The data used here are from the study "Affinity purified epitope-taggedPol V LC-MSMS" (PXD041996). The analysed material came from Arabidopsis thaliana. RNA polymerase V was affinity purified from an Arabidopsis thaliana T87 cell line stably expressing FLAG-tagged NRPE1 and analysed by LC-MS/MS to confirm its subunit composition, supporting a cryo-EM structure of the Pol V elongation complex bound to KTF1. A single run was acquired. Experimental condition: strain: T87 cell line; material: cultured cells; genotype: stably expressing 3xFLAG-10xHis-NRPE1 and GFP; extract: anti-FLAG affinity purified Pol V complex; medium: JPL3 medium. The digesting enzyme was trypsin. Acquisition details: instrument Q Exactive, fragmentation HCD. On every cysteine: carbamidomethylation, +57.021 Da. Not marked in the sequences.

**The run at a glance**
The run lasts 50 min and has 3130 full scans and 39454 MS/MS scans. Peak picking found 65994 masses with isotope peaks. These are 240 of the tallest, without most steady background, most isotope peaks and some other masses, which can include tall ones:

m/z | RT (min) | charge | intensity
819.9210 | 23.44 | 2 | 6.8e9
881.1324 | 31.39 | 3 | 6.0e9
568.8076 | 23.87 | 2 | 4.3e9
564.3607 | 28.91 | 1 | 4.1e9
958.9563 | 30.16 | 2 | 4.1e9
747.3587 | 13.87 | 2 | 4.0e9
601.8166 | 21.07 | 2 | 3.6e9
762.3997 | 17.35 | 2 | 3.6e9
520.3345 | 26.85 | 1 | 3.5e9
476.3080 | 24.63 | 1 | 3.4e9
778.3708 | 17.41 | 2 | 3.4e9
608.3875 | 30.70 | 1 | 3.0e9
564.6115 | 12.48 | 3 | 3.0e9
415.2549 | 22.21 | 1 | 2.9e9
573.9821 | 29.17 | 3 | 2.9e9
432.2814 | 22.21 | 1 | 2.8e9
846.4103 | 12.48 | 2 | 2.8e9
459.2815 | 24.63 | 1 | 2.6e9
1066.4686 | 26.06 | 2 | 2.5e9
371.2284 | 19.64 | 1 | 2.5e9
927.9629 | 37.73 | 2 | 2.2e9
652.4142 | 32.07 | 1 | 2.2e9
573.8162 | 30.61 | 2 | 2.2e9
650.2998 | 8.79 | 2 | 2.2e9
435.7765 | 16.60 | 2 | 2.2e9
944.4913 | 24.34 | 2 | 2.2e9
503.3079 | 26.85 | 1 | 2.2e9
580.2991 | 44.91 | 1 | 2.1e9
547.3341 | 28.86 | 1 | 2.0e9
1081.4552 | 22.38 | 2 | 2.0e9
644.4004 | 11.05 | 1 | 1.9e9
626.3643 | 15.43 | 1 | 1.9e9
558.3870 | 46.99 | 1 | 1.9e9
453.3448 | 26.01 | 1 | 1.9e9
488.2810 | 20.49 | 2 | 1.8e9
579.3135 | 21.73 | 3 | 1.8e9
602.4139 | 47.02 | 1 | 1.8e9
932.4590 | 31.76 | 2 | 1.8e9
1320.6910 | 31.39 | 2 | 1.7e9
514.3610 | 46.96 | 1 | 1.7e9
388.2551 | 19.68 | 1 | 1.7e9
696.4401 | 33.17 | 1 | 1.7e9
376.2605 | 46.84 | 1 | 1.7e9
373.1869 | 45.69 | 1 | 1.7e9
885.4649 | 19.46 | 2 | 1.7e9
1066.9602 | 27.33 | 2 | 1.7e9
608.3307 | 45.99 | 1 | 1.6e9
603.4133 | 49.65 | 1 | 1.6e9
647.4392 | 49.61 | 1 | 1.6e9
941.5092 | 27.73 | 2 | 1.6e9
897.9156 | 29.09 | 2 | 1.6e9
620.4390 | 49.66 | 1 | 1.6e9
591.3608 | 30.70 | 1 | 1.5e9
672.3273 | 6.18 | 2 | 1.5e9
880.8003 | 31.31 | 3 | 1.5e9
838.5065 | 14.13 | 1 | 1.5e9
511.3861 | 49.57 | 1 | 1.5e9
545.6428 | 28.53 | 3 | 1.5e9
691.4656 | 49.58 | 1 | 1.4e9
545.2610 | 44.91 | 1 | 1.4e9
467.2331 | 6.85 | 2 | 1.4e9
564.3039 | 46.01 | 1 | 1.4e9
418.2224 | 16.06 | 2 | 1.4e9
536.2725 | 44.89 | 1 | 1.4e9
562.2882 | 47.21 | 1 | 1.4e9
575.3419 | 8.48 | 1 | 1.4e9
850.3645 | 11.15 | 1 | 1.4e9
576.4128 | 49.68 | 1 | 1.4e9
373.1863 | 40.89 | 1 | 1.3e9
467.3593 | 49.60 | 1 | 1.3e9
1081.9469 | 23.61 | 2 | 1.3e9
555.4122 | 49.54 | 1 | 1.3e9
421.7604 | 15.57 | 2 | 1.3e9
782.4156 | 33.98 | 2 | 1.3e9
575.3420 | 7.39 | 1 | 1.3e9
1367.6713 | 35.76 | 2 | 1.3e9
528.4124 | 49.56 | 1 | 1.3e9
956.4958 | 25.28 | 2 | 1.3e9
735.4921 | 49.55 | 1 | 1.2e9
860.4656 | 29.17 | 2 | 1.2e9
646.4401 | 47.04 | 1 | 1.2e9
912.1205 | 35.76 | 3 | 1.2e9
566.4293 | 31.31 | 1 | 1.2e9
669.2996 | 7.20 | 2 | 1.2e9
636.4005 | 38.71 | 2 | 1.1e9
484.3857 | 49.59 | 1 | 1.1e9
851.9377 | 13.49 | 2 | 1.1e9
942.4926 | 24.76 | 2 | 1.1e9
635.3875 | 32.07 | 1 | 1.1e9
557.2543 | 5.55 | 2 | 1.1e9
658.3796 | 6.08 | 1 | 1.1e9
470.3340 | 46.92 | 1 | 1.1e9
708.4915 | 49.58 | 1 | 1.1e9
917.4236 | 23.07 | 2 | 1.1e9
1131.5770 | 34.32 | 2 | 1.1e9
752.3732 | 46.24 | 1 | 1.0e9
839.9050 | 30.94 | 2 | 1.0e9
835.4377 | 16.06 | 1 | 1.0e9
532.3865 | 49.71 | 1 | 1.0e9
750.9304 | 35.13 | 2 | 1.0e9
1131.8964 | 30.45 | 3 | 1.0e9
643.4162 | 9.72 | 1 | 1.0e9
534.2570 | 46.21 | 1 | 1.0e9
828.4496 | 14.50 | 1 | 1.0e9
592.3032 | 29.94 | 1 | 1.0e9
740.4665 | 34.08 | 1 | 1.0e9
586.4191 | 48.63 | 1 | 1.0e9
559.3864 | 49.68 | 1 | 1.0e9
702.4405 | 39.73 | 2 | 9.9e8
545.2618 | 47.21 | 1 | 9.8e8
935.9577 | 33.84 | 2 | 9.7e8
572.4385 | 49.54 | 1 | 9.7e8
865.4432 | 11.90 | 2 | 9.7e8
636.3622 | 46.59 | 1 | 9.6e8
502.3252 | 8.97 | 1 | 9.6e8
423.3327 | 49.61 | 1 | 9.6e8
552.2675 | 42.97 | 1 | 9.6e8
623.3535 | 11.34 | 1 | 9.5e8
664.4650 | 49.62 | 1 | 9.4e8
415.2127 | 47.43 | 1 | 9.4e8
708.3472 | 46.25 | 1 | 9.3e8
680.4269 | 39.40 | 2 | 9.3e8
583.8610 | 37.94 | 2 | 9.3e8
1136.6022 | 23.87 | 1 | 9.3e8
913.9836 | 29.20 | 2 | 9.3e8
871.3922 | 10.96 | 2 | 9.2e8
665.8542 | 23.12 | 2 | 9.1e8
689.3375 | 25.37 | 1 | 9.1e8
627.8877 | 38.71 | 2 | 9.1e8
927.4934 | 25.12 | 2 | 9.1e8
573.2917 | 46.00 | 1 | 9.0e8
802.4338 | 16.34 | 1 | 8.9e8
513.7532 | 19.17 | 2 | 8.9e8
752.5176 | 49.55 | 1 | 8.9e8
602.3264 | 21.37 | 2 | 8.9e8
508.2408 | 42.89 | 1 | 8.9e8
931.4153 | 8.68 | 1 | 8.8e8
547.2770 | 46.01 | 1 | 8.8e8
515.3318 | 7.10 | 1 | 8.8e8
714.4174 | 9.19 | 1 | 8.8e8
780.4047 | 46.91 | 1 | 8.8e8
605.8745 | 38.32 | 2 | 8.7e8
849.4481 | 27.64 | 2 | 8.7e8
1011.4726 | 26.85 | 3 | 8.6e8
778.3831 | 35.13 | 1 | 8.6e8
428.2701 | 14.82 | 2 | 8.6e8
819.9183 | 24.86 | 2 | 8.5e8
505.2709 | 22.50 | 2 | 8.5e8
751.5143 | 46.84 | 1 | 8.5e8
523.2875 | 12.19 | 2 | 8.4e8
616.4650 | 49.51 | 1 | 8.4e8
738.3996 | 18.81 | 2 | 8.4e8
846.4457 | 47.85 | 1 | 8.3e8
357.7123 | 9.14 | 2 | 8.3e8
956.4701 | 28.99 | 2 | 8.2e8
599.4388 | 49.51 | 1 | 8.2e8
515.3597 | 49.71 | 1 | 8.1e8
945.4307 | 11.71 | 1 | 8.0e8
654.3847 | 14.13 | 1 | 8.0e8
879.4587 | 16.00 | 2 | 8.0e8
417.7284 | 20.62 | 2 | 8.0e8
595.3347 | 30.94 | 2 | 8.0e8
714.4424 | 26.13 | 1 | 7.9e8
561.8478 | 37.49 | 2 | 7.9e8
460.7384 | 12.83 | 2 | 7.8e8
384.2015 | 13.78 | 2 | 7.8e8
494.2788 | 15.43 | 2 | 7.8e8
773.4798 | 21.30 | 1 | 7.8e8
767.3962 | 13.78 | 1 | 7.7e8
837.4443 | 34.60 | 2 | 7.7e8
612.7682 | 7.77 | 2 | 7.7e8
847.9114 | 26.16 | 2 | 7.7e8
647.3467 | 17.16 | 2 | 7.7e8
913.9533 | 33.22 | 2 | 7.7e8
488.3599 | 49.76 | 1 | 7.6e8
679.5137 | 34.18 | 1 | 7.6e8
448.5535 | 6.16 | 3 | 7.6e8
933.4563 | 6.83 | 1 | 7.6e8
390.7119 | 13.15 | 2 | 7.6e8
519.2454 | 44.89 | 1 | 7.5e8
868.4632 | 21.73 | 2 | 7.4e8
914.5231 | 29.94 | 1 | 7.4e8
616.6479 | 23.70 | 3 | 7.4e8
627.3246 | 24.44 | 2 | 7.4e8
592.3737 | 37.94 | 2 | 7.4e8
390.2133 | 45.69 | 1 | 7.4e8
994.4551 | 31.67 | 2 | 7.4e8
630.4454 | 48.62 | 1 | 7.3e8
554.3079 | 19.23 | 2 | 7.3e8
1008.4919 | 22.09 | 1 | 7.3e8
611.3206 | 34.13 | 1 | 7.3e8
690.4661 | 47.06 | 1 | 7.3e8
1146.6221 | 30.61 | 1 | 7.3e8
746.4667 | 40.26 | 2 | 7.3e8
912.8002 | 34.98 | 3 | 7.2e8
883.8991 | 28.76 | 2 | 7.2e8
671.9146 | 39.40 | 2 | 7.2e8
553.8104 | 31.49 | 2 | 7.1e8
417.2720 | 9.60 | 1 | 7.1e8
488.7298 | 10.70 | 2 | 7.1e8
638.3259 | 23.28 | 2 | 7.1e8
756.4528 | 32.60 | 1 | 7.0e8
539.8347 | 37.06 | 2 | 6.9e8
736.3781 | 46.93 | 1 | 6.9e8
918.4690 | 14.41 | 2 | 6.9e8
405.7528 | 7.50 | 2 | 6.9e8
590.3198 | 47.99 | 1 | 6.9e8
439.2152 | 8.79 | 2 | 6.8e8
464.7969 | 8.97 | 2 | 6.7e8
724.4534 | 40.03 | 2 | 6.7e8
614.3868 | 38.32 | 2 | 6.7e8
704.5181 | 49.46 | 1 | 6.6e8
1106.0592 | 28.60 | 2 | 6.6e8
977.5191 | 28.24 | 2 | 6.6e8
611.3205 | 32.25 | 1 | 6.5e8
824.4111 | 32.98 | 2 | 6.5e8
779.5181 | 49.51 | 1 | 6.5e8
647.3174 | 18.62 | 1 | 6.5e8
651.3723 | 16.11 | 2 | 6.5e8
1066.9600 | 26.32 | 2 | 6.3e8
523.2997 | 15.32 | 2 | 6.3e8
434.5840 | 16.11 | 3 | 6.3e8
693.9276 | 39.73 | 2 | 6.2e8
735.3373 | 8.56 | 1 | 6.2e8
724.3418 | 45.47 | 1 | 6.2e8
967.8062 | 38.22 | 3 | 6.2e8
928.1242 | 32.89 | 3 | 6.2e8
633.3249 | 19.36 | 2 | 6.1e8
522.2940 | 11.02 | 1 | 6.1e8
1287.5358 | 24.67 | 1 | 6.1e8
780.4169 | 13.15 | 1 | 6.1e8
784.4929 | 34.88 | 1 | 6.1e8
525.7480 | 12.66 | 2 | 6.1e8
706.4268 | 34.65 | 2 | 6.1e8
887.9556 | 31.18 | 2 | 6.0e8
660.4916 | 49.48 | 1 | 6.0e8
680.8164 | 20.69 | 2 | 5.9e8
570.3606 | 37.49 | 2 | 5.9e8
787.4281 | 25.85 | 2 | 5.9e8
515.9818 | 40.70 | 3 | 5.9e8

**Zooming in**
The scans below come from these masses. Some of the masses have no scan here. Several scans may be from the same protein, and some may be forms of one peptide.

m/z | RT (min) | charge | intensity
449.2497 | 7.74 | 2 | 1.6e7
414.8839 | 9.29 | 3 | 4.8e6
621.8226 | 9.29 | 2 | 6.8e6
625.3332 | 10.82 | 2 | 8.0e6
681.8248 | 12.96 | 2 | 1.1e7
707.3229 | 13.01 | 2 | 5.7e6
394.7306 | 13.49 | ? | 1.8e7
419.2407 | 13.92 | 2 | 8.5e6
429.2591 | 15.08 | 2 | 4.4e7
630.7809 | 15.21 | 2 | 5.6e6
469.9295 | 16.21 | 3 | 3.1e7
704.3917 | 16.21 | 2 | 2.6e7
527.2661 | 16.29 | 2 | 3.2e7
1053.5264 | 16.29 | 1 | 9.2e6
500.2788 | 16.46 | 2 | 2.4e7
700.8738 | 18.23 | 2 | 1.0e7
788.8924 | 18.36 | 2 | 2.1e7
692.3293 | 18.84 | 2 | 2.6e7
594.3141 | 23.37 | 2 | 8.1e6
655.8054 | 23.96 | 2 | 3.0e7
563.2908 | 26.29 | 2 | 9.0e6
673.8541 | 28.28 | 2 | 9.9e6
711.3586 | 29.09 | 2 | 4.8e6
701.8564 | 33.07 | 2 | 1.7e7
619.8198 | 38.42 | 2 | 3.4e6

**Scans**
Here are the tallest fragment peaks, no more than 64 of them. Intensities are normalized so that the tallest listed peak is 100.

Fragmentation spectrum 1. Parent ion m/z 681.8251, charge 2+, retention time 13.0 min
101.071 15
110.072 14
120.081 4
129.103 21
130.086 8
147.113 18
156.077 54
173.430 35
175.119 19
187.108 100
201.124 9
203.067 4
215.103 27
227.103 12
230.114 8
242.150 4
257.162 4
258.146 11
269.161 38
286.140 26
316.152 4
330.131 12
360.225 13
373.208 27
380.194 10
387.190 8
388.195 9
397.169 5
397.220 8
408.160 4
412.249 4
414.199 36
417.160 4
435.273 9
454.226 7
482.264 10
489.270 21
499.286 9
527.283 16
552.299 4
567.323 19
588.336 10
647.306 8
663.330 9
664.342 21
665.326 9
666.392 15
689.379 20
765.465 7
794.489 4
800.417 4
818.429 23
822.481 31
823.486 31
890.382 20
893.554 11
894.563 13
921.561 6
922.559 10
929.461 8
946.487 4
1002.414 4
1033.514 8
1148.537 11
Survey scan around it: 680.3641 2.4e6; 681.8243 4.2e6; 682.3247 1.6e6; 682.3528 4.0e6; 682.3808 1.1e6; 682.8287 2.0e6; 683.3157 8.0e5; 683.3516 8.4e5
Identified fragments: [(147.11, "y1 +K"), (360.23, "y3 +NV"), (489.27, "y4 +E"), (588.34, "y5 +V"), (689.38, "y6 +T"), (818.43, "y7 +E"), (946.49, "y8 +Q"), (1033.51, "y9 +S"), (1148.54, "y10 +D"), (215.10, "b2 +DV"), (330.13, "b3 +D"), (417.16, "b4 +S"), (129.10, "y1-H2O"), (130.09, "y1-NH3"), (800.42, "y7-H2O"), (929.46, "y8-NH3"), (187.11, "a2"), (101.07, "imm. Q")]
Match: DVDSQETVENVK - secure, 99%

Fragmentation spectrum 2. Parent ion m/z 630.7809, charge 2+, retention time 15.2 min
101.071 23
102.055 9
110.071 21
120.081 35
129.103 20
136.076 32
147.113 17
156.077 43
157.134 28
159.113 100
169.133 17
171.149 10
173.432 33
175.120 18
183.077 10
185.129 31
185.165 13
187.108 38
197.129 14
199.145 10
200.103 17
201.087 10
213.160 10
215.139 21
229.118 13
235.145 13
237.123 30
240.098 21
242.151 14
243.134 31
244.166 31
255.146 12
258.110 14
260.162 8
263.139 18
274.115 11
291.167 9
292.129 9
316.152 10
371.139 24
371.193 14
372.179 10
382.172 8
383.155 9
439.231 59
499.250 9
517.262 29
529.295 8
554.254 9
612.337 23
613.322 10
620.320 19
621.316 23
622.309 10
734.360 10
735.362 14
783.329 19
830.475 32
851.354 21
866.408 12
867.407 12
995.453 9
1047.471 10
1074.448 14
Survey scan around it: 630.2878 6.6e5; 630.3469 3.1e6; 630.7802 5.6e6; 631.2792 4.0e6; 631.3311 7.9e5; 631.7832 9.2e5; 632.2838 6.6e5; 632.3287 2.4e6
Identified fragments: [(156.08, "y1 +H"), (255.15, "y2 +V"), (439.23, "y4 +PS"), (554.25, "y5 +D"), (783.33, "y7 +ND"), (1074.45, "y10 +SGF"), (187.11, "b2 +SV"), (159.11, "a2"), (292.13, "int(SGF)"), (110.07, "imm. H"), (120.08, "imm. F")]
Match: SVSGFNDDPSVH - secure, 99%

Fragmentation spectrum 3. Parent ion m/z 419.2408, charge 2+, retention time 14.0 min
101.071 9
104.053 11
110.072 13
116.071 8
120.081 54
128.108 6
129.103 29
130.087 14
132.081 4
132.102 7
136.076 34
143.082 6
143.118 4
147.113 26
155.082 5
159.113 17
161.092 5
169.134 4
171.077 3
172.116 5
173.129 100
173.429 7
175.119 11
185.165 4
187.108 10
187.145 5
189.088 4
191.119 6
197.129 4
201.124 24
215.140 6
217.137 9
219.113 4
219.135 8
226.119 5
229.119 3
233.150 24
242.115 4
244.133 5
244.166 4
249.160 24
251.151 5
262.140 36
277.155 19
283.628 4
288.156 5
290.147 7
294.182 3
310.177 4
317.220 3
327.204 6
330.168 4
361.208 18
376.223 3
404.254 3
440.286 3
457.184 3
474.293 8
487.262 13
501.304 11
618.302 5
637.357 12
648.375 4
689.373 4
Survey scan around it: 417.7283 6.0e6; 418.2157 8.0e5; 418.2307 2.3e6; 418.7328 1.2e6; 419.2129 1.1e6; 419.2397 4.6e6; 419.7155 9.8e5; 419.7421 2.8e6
Identified fragments: [(147.11, "y1 +K"), (262.14, "y2 +D"), (361.21, "y3 +V"), (474.29, "y4 +L"), (637.36, "y5 +Y"), (201.12, "b2 +TV"), (129.10, "y1-H2O"), (130.09, "y1-NH3"), (310.18, "y5-H2O 2+"), (173.13, "a2"), (376.22, "int(VYL)"), (136.08, "imm. Y")]
Match: TVYLVDK - secure, 99%

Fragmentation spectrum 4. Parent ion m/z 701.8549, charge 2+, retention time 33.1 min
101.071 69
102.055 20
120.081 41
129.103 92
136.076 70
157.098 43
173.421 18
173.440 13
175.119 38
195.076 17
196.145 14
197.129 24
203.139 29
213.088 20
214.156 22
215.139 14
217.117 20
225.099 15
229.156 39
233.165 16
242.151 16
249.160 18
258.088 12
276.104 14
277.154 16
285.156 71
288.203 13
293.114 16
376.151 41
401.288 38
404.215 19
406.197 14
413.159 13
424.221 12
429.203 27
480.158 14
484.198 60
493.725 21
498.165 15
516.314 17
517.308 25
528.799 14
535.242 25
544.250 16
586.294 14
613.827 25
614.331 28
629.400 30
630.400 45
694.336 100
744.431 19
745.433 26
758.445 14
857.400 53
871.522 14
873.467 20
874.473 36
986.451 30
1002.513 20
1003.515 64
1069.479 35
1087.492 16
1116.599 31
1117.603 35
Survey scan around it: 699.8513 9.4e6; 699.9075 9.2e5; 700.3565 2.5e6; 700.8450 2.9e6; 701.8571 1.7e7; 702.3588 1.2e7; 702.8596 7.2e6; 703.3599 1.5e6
Identified fragments: [(203.14, "y2 +IA"), (225.10, "b2 +SH"), (413.16, "b4 +GM"), (484.20, "b5 +A"), (694.34, "b7 +PL"), (857.40, "b8 +Y"), (429.20, "b8 2+"), (986.45, "b9 +E"), (493.73, "b9 2+"), (1087.49, "b10 +T"), (544.25, "b10 2+"), (1069.48, "b10-H2O"), (535.24, "b10-H2O 2+"), (406.20, "int(LYE)"), (102.06, "imm. E"), (136.08, "imm. Y")]
Match: SHGMAPLYETLIA - secure, 99%

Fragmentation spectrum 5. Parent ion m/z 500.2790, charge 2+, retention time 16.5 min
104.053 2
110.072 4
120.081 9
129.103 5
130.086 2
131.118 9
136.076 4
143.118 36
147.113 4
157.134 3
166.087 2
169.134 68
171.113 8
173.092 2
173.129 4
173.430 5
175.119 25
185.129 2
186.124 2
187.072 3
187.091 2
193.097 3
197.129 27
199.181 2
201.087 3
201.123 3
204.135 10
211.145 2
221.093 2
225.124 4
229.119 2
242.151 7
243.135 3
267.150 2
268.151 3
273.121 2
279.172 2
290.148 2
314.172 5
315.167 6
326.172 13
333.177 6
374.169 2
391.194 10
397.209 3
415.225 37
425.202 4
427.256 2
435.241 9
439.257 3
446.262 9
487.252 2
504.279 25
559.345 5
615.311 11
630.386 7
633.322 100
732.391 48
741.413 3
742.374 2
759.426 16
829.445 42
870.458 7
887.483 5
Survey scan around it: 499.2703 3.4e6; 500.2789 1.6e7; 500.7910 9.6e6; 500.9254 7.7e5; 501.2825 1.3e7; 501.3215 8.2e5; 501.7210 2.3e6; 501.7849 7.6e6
Identified fragments: [(175.12, "y1 +R"), (290.15, "y2 +D"), (391.19, "y3 +T"), (504.28, "y4 +L"), (633.32, "y5 +E"), (732.39, "y6 +V"), (829.45, "y7 +P"), (415.23, "y7 2+"), (171.11, "b2 +AV"), (273.12, "y2-NH3"), (374.17, "y3-NH3"), (487.25, "y4-NH3"), (615.31, "y5-H2O"), (143.12, "a2"), (169.13, "int(VP-CO)"), (197.13, "int(VP)"), (201.12, "int(VE-CO)"), (225.12, "int(EL-H2O)"), (229.12, "int(VE)"), (243.14, "int(EL)"), (326.17, "int(PVE)"), (439.26, "int(PVEL)")]
Match: AVPVELTDR - secure, 99%

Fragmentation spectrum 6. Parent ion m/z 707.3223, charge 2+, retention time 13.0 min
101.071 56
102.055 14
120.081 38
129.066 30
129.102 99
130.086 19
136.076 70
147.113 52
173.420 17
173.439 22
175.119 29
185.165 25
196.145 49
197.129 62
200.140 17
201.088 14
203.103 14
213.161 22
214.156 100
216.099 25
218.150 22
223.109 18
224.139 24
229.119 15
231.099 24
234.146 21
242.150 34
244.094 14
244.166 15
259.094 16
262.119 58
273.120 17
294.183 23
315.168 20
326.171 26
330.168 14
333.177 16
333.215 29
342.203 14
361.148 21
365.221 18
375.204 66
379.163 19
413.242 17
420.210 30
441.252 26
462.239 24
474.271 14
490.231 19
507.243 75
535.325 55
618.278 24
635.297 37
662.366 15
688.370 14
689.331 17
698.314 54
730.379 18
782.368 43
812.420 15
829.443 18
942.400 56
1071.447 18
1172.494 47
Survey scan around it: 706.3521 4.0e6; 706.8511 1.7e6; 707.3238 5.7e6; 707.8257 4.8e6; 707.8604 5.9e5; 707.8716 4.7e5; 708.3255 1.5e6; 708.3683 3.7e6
Identified fragments: [(147.11, "y1 +K"), (333.18, "y3 +GE"), (420.21, "y4 +S"), (507.24, "y5 +S"), (635.30, "y6 +Q"), (782.37, "y7 +F"), (942.40, "y8 +C"), (1071.45, "y9 +E"), (1172.49, "y10 +T"), (242.15, "b2 +QI"), (129.10, "y1-H2O"), (130.09, "y1-NH3"), (315.17, "y3-H2O"), (618.28, "y6-NH3"), (224.14, "b2-H2O"), (326.17, "b3-NH3"), (101.07, "a1"), (214.16, "a2"), (698.31, "p-H2O 2+"), (102.06, "imm. E"), (120.08, "imm. F")]
Match: QITECFQSSGEK - secure, 99%

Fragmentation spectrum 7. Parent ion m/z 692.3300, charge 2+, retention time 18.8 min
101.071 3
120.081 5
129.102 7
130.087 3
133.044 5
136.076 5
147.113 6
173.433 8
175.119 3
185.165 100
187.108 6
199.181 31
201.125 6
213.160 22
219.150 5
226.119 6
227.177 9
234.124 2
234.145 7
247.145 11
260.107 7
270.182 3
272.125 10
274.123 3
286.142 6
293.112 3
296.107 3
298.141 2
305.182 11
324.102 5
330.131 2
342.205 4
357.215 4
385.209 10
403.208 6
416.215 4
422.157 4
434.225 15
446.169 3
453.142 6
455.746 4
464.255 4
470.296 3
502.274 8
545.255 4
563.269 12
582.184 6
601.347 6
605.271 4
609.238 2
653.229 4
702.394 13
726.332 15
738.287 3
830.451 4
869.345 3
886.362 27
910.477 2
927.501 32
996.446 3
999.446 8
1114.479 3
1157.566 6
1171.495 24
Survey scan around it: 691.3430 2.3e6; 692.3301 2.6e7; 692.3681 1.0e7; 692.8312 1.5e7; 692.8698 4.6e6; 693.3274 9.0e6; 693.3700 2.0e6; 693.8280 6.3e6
Identified fragments: [(147.11, "y1 +K"), (234.15, "y2 +S"), (305.18, "y3 +A"), (434.23, "y4 +E"), (563.27, "y5 +E"), (726.33, "y6 +Y"), (886.36, "y7 +C"), (999.45, "y8 +I"), (1114.48, "y9 +D"), (1171.50, "y10 +G"), (213.16, "b2 +LV"), (270.18, "b3 +G"), (385.21, "b4 +D"), (129.10, "y1-H2O"), (130.09, "y1-NH3"), (416.22, "y4-H2O"), (545.26, "y5-H2O"), (185.17, "a2"), (357.22, "a4"), (272.13, "int(VGD)"), (274.12, "int(IC)"), (286.14, "int(GDI)"), (293.11, "int(YE)"), (296.11, "int(CY-CO)"), (324.10, "int(CY)"), (330.13, "int(EEA)"), (422.16, "int(YEE)"), (446.17, "int(GDIC)"), (453.14, "int(CYE)"), (582.18, "int(CYEE)"), (133.04, "imm. C(cam)"), (136.08, "imm. Y")]
Match: LVGDICYEEASK - secure, 99%

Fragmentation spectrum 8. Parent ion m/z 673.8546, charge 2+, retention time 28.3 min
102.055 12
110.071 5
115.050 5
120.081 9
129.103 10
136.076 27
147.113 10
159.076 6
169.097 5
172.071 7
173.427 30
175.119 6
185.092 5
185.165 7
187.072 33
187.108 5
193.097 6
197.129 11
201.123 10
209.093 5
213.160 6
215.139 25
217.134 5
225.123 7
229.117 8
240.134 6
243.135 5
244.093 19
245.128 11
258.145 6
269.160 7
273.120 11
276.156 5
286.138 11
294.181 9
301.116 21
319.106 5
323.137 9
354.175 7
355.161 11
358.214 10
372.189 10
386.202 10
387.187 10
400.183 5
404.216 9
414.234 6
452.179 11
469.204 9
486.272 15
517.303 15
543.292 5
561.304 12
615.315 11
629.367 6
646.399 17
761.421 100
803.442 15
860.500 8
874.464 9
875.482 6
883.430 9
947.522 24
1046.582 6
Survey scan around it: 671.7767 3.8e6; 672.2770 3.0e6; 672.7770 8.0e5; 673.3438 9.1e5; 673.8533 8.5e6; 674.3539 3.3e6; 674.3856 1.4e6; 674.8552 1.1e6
Identified fragments: [(147.11, "y1 +K"), (276.16, "y2 +E"), (404.22, "y3 +Q"), (517.30, "y4 +L"), (761.42, "y6 +PF"), (860.50, "y7 +V"), (947.52, "y8 +S"), (1046.58, "y9 +V"), (115.05, "b2 +GG"), (172.07, "b3 +G"), (301.12, "b4 +E"), (400.18, "b5 +V"), (129.10, "y1-H2O"), (258.15, "y2-H2O"), (386.20, "y3-H2O"), (387.19, "y3-NH3"), (469.20, "b6-H2O"), (273.12, "a4"), (372.19, "a5"), (244.09, "int(GGE)"), (286.14, "int(GEV)"), (358.21, "int(PFL)"), (486.27, "int(PFLQ)"), (615.32, "int(PFLQE)"), (102.06, "imm. E"), (120.08, "imm. F")]
Match: GGGEVSVPFLQEK - secure, 99%

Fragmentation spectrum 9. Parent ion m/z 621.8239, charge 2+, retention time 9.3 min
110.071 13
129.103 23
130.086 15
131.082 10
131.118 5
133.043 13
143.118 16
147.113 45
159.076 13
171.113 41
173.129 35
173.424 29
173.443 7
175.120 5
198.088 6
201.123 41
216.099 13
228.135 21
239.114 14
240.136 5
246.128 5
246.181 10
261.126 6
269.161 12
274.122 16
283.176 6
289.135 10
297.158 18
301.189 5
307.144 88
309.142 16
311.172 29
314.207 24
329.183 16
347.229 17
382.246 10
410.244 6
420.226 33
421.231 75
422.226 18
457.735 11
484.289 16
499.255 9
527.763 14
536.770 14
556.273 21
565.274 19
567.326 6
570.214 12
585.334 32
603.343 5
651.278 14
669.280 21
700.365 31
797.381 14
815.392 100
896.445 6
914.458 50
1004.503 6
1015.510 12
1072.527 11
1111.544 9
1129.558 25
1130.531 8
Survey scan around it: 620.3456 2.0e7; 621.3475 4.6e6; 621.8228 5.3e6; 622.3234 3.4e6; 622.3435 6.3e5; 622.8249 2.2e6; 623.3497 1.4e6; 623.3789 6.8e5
Identified fragments: [(147.11, "y1 +K"), (246.18, "y2 +V"), (347.23, "y3 +T"), (484.29, "y4 +H"), (585.33, "y5 +T"), (700.37, "y6 +D"), (815.39, "y7 +D"), (914.46, "y8 +V"), (457.74, "y8 2+"), (1015.51, "y9 +T"), (1072.53, "y10 +G"), (536.77, "y10 2+"), (1129.56, "y11 +G"), (565.27, "y11 2+"), (171.11, "b2 +LG"), (228.14, "b3 +G"), (329.18, "b4 +T"), (129.10, "y1-H2O"), (130.09, "y1-NH3"), (567.33, "y5-H2O"), (797.38, "y7-H2O"), (896.45, "y8-H2O"), (499.26, "y9-H2O 2+"), (527.76, "y10-H2O 2+"), (1111.54, "y11-H2O"), (556.27, "y11-H2O 2+"), (311.17, "b4-H2O"), (410.24, "b5-H2O"), (143.12, "a2"), (301.19, "a4"), (131.08, "int(GT-CO)"), (159.08, "int(GT)"), (173.13, "int(TV-CO)"), (198.09, "int(GGT-H2O)"), (201.12, "int(TV)"), (216.10, "int(GGT)"), (239.11, "int(TH)"), (110.07, "imm. H")]
Match: LGGTVDDTHTVK - secure, 99%

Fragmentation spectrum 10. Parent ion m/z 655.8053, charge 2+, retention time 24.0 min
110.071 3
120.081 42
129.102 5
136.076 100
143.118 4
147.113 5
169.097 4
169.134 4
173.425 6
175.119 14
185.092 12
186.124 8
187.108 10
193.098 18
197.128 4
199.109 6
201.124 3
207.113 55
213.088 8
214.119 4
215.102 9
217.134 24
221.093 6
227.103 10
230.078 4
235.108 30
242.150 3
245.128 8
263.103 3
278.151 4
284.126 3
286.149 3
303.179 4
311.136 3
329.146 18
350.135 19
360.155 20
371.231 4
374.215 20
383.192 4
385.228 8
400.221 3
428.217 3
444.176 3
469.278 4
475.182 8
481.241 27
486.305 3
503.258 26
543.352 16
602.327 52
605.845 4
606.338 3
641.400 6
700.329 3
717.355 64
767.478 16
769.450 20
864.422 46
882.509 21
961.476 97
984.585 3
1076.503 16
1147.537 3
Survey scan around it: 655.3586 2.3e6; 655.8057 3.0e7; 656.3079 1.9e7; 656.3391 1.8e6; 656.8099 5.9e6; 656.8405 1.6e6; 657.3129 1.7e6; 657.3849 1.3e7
Identified fragments: [(175.12, "y1 +R"), (303.18, "y2 +Q"), (374.22, "y3 +A"), (503.26, "y4 +E"), (602.33, "y5 +V"), (717.36, "y6 +D"), (864.42, "y7 +F"), (961.48, "y8 +P"), (481.24, "y8 2+"), (1076.50, "y9 +D"), (1147.54, "y10 +A"), (235.11, "b2 +YA"), (350.14, "b3 +D"), (286.15, "y2-NH3"), (700.33, "y6-NH3"), (207.11, "a2"), (185.09, "int(DP-CO)"), (187.11, "int(DV-CO)"), (213.09, "int(DP)"), (215.10, "int(DV)"), (217.13, "int(PF-CO)"), (245.13, "int(PF)"), (263.10, "int(FD)"), (284.13, "int(ADP)"), (311.14, "int(EAQ-H2O)"), (329.15, "int(EAQ)"), (360.16, "int(DPF)"), (428.22, "int(VEAQ)"), (475.18, "int(DPFD)"), (120.08, "imm. F"), (136.08, "imm. Y")]
Match: YADPFDVEAQR - secure, 99%

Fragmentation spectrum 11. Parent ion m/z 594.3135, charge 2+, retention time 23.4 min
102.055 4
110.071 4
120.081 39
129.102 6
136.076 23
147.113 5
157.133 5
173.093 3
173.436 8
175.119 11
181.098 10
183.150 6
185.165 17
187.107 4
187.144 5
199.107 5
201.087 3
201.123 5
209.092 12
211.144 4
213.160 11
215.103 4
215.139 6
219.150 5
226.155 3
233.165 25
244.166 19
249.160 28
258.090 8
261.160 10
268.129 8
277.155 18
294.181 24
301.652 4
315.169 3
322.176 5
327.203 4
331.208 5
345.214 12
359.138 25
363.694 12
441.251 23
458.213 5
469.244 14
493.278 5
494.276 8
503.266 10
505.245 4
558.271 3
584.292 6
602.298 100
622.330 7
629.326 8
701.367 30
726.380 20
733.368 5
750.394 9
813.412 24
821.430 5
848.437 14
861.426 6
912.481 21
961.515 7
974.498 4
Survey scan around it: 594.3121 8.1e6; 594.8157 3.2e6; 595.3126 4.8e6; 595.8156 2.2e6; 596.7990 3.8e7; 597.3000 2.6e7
Identified fragments: [(147.11, "y1 +K"), (244.17, "y2 +P"), (345.21, "y3 +T"), (505.25, "y4 +C"), (602.30, "y5 +P"), (301.65, "y5 2+"), (701.37, "y6 +V"), (848.44, "y7 +F"), (961.52, "y8 +L"), (129.10, "y1-H2O"), (226.16, "y2-H2O"), (327.20, "y3-H2O"), (584.29, "y5-H2O"), (209.09, "b2-H2O"), (322.18, "b3-H2O"), (469.24, "b4-H2O"), (102.06, "a1"), (199.11, "a2"), (359.14, "int(PCT)"), (120.08, "imm. F")]
Match: EPLFVPCTPK - secure, 99%
Further peaks fit a co-eluting peptide: YLVSPPEIDR (2+, m/z 594.82): y1 175.12, b2 277.16, y5 629.33, y6 726.38, y7 813.41, y8 912.48

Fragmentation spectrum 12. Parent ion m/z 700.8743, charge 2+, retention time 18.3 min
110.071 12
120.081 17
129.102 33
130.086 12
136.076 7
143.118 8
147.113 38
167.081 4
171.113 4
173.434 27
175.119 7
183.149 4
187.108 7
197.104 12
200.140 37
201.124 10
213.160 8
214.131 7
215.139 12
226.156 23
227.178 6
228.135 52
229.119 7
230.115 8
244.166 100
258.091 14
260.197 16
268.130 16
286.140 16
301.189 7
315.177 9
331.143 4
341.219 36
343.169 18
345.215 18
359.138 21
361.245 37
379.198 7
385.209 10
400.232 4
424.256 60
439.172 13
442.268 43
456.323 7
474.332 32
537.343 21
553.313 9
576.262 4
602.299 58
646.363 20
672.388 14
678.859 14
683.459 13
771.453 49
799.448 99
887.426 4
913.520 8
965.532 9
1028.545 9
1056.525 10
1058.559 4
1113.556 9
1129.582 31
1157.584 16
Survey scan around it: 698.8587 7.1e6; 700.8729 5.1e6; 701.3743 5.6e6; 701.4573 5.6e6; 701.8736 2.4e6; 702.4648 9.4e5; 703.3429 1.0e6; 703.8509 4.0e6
Against scan 11, the neutral mass is about 213.12 Da heavier. Shared peaks include that scan's y1, y2, y3 and y5.
Identified fragments: [(147.11, "y1 +K"), (244.17, "y2 +P"), (345.22, "y3 +T"), (602.30, "y5 +PC"), (1058.56, "y9"), (214.13, "b2 +GR"), (343.17, "b3 +E"), (553.31, "b5 +PL"), (799.45, "b7 +FV"), (400.23, "b7 2+"), (1056.53, "b9 +PC"), (1157.58, "b10 +T"), (129.10, "y1-H2O"), (130.09, "y1-NH3"), (226.16, "y2-H2O"), (197.10, "b2-NH3"), (315.18, "a3"), (771.45, "a7"), (1129.58, "a10"), (359.14, "int(PCT)"), (120.08, "imm. F")]
Match: GREPLFVPCTPK - secure, 99%

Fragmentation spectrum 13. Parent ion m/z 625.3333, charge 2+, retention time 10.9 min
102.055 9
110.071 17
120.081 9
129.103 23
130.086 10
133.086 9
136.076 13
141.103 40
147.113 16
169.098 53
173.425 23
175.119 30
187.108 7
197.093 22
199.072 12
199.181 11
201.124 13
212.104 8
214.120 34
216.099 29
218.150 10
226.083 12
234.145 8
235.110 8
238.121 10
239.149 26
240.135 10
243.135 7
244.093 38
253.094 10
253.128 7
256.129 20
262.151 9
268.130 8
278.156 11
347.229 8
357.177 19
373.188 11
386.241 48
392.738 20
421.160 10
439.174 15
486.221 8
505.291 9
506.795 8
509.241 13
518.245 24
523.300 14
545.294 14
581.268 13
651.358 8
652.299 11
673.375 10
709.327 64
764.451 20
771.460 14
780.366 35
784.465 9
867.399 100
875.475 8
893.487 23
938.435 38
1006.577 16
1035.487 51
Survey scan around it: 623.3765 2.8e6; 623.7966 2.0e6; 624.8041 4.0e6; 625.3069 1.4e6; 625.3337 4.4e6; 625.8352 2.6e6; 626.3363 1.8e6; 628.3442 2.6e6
Identified fragments: [(147.11, "y1 +K"), (218.15, "y2 +A"), (386.24, "y4 +PA"), (523.30, "y5 +H"), (262.15, "y5 2+"), (651.36, "y6 +Q"), (893.49, "y8 +EI"), (1006.58, "y9 +L"), (244.09, "b2 +NE"), (357.18, "b3 +L"), (486.22, "b4 +E"), (129.10, "y1-H2O"), (130.09, "y1-NH3"), (201.12, "y2-NH3"), (875.48, "y8-H2O"), (226.08, "b2-H2O"), (216.10, "a2"), (240.14, "int(PAA)"), (102.06, "imm. E"), (110.07, "imm. H")]
Match: NELEIQHPAAK - secure, 99%

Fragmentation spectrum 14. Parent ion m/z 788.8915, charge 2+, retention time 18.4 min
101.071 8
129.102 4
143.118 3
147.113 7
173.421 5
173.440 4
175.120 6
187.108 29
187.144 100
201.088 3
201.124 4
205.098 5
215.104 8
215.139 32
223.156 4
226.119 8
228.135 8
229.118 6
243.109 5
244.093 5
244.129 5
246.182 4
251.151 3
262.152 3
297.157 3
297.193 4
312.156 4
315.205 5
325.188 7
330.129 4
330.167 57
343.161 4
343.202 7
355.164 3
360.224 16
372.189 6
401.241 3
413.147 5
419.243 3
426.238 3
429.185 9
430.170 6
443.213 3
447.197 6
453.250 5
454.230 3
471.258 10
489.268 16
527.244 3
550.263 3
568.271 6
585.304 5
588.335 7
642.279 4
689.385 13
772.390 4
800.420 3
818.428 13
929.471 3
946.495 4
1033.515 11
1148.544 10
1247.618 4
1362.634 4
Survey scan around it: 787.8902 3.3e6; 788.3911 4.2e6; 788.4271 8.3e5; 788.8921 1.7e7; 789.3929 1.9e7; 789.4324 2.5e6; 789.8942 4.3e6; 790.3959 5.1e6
Relative to scan 1, the neutral mass is about 214.13 Da heavier. Recurring here: that scan's y3, y4, y5, y6, y7, y8, y9 and y10.
Identified fragments: [(147.11, "y1 +K"), (246.18, "y2 +V"), (360.22, "y3 +N"), (489.27, "y4 +E"), (588.34, "y5 +V"), (689.39, "y6 +T"), (818.43, "y7 +E"), (946.50, "y8 +Q"), (1033.52, "y9 +S"), (1148.54, "y10 +D"), (1247.62, "y11 +V"), (1362.63, "y12 +D"), (215.14, "b2 +TL"), (330.17, "b3 +D"), (129.10, "y1-H2O"), (343.20, "y3-NH3"), (471.26, "y4-H2O"), (800.42, "y7-H2O"), (312.16, "b3-H2O"), (187.14, "a2"), (187.11, "int(DV-CO)"), (201.12, "int(TV)"), (215.10, "int(DV)"), (229.12, "int(LD)"), (244.09, "int(EN)"), (330.13, "int(DVD)"), (343.16, "int(VEN)"), (443.21, "int(LDVD)"), (101.07, "imm. Q")]
Match: TLDVDSQETVENVK - secure, 99%

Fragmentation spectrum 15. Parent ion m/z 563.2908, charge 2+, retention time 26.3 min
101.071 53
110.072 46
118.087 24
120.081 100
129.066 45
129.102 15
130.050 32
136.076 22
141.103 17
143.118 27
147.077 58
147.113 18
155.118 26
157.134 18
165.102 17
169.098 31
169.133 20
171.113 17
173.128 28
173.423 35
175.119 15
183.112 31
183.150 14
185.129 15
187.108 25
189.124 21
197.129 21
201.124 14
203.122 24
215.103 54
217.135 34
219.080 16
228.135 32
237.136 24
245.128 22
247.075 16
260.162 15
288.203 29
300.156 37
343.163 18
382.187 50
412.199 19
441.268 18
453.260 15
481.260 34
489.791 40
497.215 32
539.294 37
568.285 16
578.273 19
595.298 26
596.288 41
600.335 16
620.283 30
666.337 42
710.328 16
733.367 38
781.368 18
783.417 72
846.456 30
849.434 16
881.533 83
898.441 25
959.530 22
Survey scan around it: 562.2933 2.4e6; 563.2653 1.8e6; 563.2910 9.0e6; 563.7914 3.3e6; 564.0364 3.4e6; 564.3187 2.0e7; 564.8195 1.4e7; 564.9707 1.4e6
Identified fragments: [(118.09, "y1 +V"), (189.12, "y2 +A"), (539.29, "y5 +HVN"), (783.42, "y7 +PF"), (898.44, "y8 +D"), (129.07, "b2 +GA"), (228.14, "b3 +V"), (343.16, "b4 +D"), (171.11, "y2-H2O"), (101.07, "a2"), (382.19, "int(PFH)"), (481.26, "int(PFHV)"), (497.22, "int(DPFH)"), (595.30, "int(PFHVN)"), (666.34, "int(PFHVNA)"), (110.07, "imm. H"), (120.08, "imm. F")]
Match: GAVDPFHVNAV - secure, 99%

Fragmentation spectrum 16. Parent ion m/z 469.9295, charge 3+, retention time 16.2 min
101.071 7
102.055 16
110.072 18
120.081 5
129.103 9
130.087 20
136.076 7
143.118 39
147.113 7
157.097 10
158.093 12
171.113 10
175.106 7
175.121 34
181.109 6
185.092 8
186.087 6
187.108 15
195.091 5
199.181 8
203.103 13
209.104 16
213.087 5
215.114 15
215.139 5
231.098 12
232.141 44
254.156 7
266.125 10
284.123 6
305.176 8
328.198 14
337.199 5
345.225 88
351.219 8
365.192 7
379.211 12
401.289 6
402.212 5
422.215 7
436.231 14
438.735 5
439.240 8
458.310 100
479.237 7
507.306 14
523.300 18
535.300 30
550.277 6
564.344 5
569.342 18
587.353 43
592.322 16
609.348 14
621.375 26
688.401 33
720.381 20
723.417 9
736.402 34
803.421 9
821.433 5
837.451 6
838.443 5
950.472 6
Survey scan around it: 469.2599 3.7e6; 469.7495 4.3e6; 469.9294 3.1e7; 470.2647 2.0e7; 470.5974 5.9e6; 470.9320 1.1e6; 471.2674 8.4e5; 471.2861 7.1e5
Identified fragments: [(175.12, "y1 +R"), (232.14, "y2 +G"), (345.23, "y3 +L"), (458.31, "y4 +I"), (587.35, "y5 +E"), (688.40, "y6 +T"), (171.11, "b2 +GI"), (379.21, "b4 +AH"), (436.23, "b5 +G"), (535.30, "b6 +V"), (592.32, "b7 +G"), (720.38, "b8 +Q"), (821.43, "b9 +T"), (950.47, "b10 +E"), (158.09, "y1-NH3"), (215.11, "y2-NH3"), (328.20, "y3-NH3"), (569.34, "y5-H2O"), (803.42, "b9-H2O"), (402.21, "b9-H2O 2+"), (143.12, "a2"), (507.31, "a6"), (129.10, "int(GV-CO)"), (157.10, "int(GV)"), (181.11, "int(AH-CO)"), (186.09, "int(GQ)"), (203.10, "int(TE-CO)"), (209.10, "int(AH)"), (213.09, "int(TE-H2O)"), (231.10, "int(TE)"), (266.13, "int(AHG)"), (365.19, "int(AHGV)"), (101.07, "imm. Q"), (102.06, "imm. E"), (110.07, "imm. H")]
Match: GIAHGVGQTEILGR - secure, 99%

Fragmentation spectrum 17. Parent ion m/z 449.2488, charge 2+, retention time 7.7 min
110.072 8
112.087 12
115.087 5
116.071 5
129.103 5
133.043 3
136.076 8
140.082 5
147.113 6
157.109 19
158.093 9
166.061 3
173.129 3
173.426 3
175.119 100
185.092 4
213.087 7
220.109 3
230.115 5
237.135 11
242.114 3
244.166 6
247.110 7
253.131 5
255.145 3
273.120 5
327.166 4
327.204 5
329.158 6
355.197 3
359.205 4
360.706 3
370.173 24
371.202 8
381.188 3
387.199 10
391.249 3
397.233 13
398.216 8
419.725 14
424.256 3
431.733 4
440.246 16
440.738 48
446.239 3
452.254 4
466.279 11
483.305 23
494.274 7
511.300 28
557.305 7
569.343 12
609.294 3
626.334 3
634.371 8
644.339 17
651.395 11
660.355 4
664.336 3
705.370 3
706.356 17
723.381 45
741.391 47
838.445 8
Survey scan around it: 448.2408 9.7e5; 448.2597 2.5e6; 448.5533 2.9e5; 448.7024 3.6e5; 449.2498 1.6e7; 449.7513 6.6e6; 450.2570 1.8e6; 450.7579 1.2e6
Identified fragments: [(175.12, "y1 +R"), (359.21, "y3 +SP"), (569.34, "y5 +PL"), (741.39, "y7 +GD"), (371.20, "y7 2+"), (329.16, "b3 +RGD"), (626.33, "b6 +PLS"), (723.38, "b7 +P"), (157.11, "y1-H2O"), (158.09, "y1-NH3"), (255.15, "y2-NH3"), (705.37, "b7-H2O"), (706.36, "b7-NH3"), (440.25, "p-H2O 2+"), (440.74, "p-NH3 2+"), (185.09, "int(SP)"), (213.09, "int(DP)"), (112.09, "imm. R-NH3")]
Match: RGDPLSPR - favoured, 65%

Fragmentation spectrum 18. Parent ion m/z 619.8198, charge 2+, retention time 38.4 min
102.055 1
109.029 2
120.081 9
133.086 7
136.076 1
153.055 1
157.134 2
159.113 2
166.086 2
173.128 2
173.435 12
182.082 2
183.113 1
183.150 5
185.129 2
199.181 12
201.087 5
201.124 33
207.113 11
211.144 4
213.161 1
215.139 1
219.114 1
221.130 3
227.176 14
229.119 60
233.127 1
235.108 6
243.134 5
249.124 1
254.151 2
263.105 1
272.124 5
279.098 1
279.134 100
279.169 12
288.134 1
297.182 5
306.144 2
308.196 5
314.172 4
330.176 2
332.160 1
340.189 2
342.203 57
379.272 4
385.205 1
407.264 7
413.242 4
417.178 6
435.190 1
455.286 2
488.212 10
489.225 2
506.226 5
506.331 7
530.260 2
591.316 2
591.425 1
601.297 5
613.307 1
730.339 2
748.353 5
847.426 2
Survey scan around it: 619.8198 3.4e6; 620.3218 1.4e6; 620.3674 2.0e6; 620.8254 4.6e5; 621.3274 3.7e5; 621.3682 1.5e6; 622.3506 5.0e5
Identified fragments: [(182.08, "y1 +Y"), (279.13, "y2 +P"), (235.11, "b2 +SF"), (306.14, "b3 +A"), (435.19, "b4 +E"), (506.23, "b5 +A"), (748.35, "b7 +LE"), (847.43, "b8 +V"), (288.13, "b3-H2O"), (417.18, "b4-H2O"), (488.21, "b5-H2O"), (601.30, "b6-H2O"), (730.34, "b7-H2O"), (207.11, "a2"), (272.12, "int(AEA)"), (314.17, "int(EAL)"), (342.20, "int(LEV)"), (413.24, "int(ALEV)"), (455.29, "int(LEVI)"), (102.06, "imm. E"), (120.08, "imm. F"), (136.08, "imm. Y")]
Match: SFAEALEVIPY - secure, 99%

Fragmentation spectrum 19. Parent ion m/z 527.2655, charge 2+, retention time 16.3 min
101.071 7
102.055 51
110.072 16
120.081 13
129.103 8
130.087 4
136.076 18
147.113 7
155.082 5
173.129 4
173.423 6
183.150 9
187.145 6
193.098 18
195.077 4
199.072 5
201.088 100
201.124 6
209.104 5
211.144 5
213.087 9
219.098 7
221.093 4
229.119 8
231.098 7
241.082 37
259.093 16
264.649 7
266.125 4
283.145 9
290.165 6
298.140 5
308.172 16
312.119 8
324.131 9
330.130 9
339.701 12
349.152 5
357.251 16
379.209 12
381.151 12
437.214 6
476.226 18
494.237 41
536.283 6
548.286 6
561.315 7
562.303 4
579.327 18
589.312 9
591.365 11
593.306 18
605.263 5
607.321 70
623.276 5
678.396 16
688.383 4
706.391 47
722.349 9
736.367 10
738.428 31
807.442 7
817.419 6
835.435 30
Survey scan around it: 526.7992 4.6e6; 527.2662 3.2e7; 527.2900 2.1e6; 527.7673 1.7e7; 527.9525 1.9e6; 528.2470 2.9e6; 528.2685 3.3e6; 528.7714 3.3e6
Identified fragments: [(219.10, "y2 +EA"), (308.17, "b3 +LGH"), (379.21, "b4 +A"), (494.24, "b5 +D"), (607.32, "b6 +L"), (706.39, "b7 +V"), (835.44, "b8 +E"), (201.09, "y2-H2O"), (330.13, "y3-H2O"), (290.17, "b3-H2O"), (476.23, "b5-H2O"), (589.31, "b6-H2O"), (688.38, "b7-H2O"), (817.42, "b8-H2O"), (579.33, "a6"), (678.40, "a7"), (807.44, "a8"), (201.12, "int(DL-CO)"), (209.10, "int(HA)"), (229.12, "int(DL)"), (231.10, "int(EE-CO)"), (241.08, "int(EE-H2O)"), (259.09, "int(EE)"), (266.13, "int(GHA)"), (324.13, "int(HAD)"), (381.15, "int(GHAD)"), (437.21, "int(HADL)"), (102.06, "imm. E"), (110.07, "imm. H")]
Match: LGHADLVEEA - secure, 99%

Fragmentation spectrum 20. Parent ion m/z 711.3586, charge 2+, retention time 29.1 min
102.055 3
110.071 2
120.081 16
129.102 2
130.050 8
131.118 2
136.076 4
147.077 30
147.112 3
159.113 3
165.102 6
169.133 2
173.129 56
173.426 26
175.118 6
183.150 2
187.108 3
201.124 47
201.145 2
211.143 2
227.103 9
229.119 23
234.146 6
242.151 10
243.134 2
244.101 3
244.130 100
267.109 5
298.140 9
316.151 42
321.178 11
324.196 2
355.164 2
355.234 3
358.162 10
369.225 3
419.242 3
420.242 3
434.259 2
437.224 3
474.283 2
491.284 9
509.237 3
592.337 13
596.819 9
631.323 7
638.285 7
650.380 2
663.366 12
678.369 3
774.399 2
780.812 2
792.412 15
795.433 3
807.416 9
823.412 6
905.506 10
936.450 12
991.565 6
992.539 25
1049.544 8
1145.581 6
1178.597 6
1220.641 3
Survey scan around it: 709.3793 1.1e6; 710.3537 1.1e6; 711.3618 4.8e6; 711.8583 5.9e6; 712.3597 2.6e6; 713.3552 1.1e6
Identified fragments: [(147.08, "y1 +Q"), (244.13, "y2 +P"), (242.15, "b2 +LQ"), (355.23, "b3 +L"), (678.37, "b5 +WH"), (807.42, "b6 +E"), (936.45, "b7 +E"), (1049.54, "b8 +L"), (1178.60, "b9 +E"), (130.05, "y1-NH3"), (227.10, "y2-NH3"), (355.16, "y3-H2O"), (650.38, "a5"), (509.24, "int(HEEL)"), (102.06, "imm. E"), (110.07, "imm. H")]
Match: LQLWHEELEPQ - probable, 95%

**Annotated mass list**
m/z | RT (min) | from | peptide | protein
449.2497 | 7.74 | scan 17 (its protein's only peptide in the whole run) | RGDPLSPR (uncertain) | RING-type E3 ubiquitin transferase (A0A5S9UBZ1), if the peptide is right (rests on one peptide)
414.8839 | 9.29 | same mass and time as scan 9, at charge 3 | LGGTVDDTHTVK | CCT4
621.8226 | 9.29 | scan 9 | LGGTVDDTHTVK | CCT4
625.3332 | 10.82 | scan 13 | NELEIQHPAAK | CCT8
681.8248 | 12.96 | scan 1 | DVDSQETVENVK | DDI1
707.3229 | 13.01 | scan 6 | QITECFQSSGEK | RPA2A
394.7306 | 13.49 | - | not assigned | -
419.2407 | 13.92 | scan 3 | TVYLVDK | WLIM1
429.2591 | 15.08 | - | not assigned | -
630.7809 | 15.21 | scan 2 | SVSGFNDDPSVH | FOLD4
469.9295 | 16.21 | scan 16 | GIAHGVGQTEILGR | DDI1
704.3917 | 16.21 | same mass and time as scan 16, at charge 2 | GIAHGVGQTEILGR | DDI1
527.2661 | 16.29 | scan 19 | LGHADLVEEA | CCT4
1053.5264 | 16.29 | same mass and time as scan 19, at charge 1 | LGHADLVEEA | CCT4
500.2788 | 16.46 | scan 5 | AVPVELTDR | CCT4
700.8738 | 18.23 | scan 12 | GREPLFVPCTPK | FOLD4 (or a close relative)
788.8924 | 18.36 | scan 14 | TLDVDSQETVENVK | DDI1
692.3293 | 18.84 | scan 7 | LVGDICYEEASK | FOLD4
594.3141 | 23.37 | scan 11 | EPLFVPCTPK | FOLD4 (or a close relative)
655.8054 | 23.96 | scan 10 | YADPFDVEAQR | DDI1
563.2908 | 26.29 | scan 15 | GAVDPFHVNAV | At2g31390
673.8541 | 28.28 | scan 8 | GGGEVSVPFLQEK | DDI1
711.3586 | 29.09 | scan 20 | LQLWHEELEPQ | PBA1
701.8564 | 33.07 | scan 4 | SHGMAPLYETLIA | RPN7
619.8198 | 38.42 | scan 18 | SFAEALEVIPY | CCT4

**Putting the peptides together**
- Scans 1, 8, 10, 14 and 16: 5 peptides of Protein DNA-DAMAGE INDUCIBLE 1 (DDI1, Q1EBV4). These scans cover residues 14-27, 160-170, 246-259 and 310-322 of its 414 residues.
- Scans 2, 7, 11 and 12: 4 peptides of Bifunctional protein FolD 4, chloroplastic (FOLD4, O65271). These scans cover residues 148-159, 201-212 and 314-325 of its 360 residues. 2 of the peptides could also come from a close relative.
- Scans 5, 9, 18 and 19: 4 peptides of T-complex protein 1 subunit delta (CCT4, Q9LV21). These scans cover residues 148-156, 210-221, 354-363 and 450-460 of its 536 residues.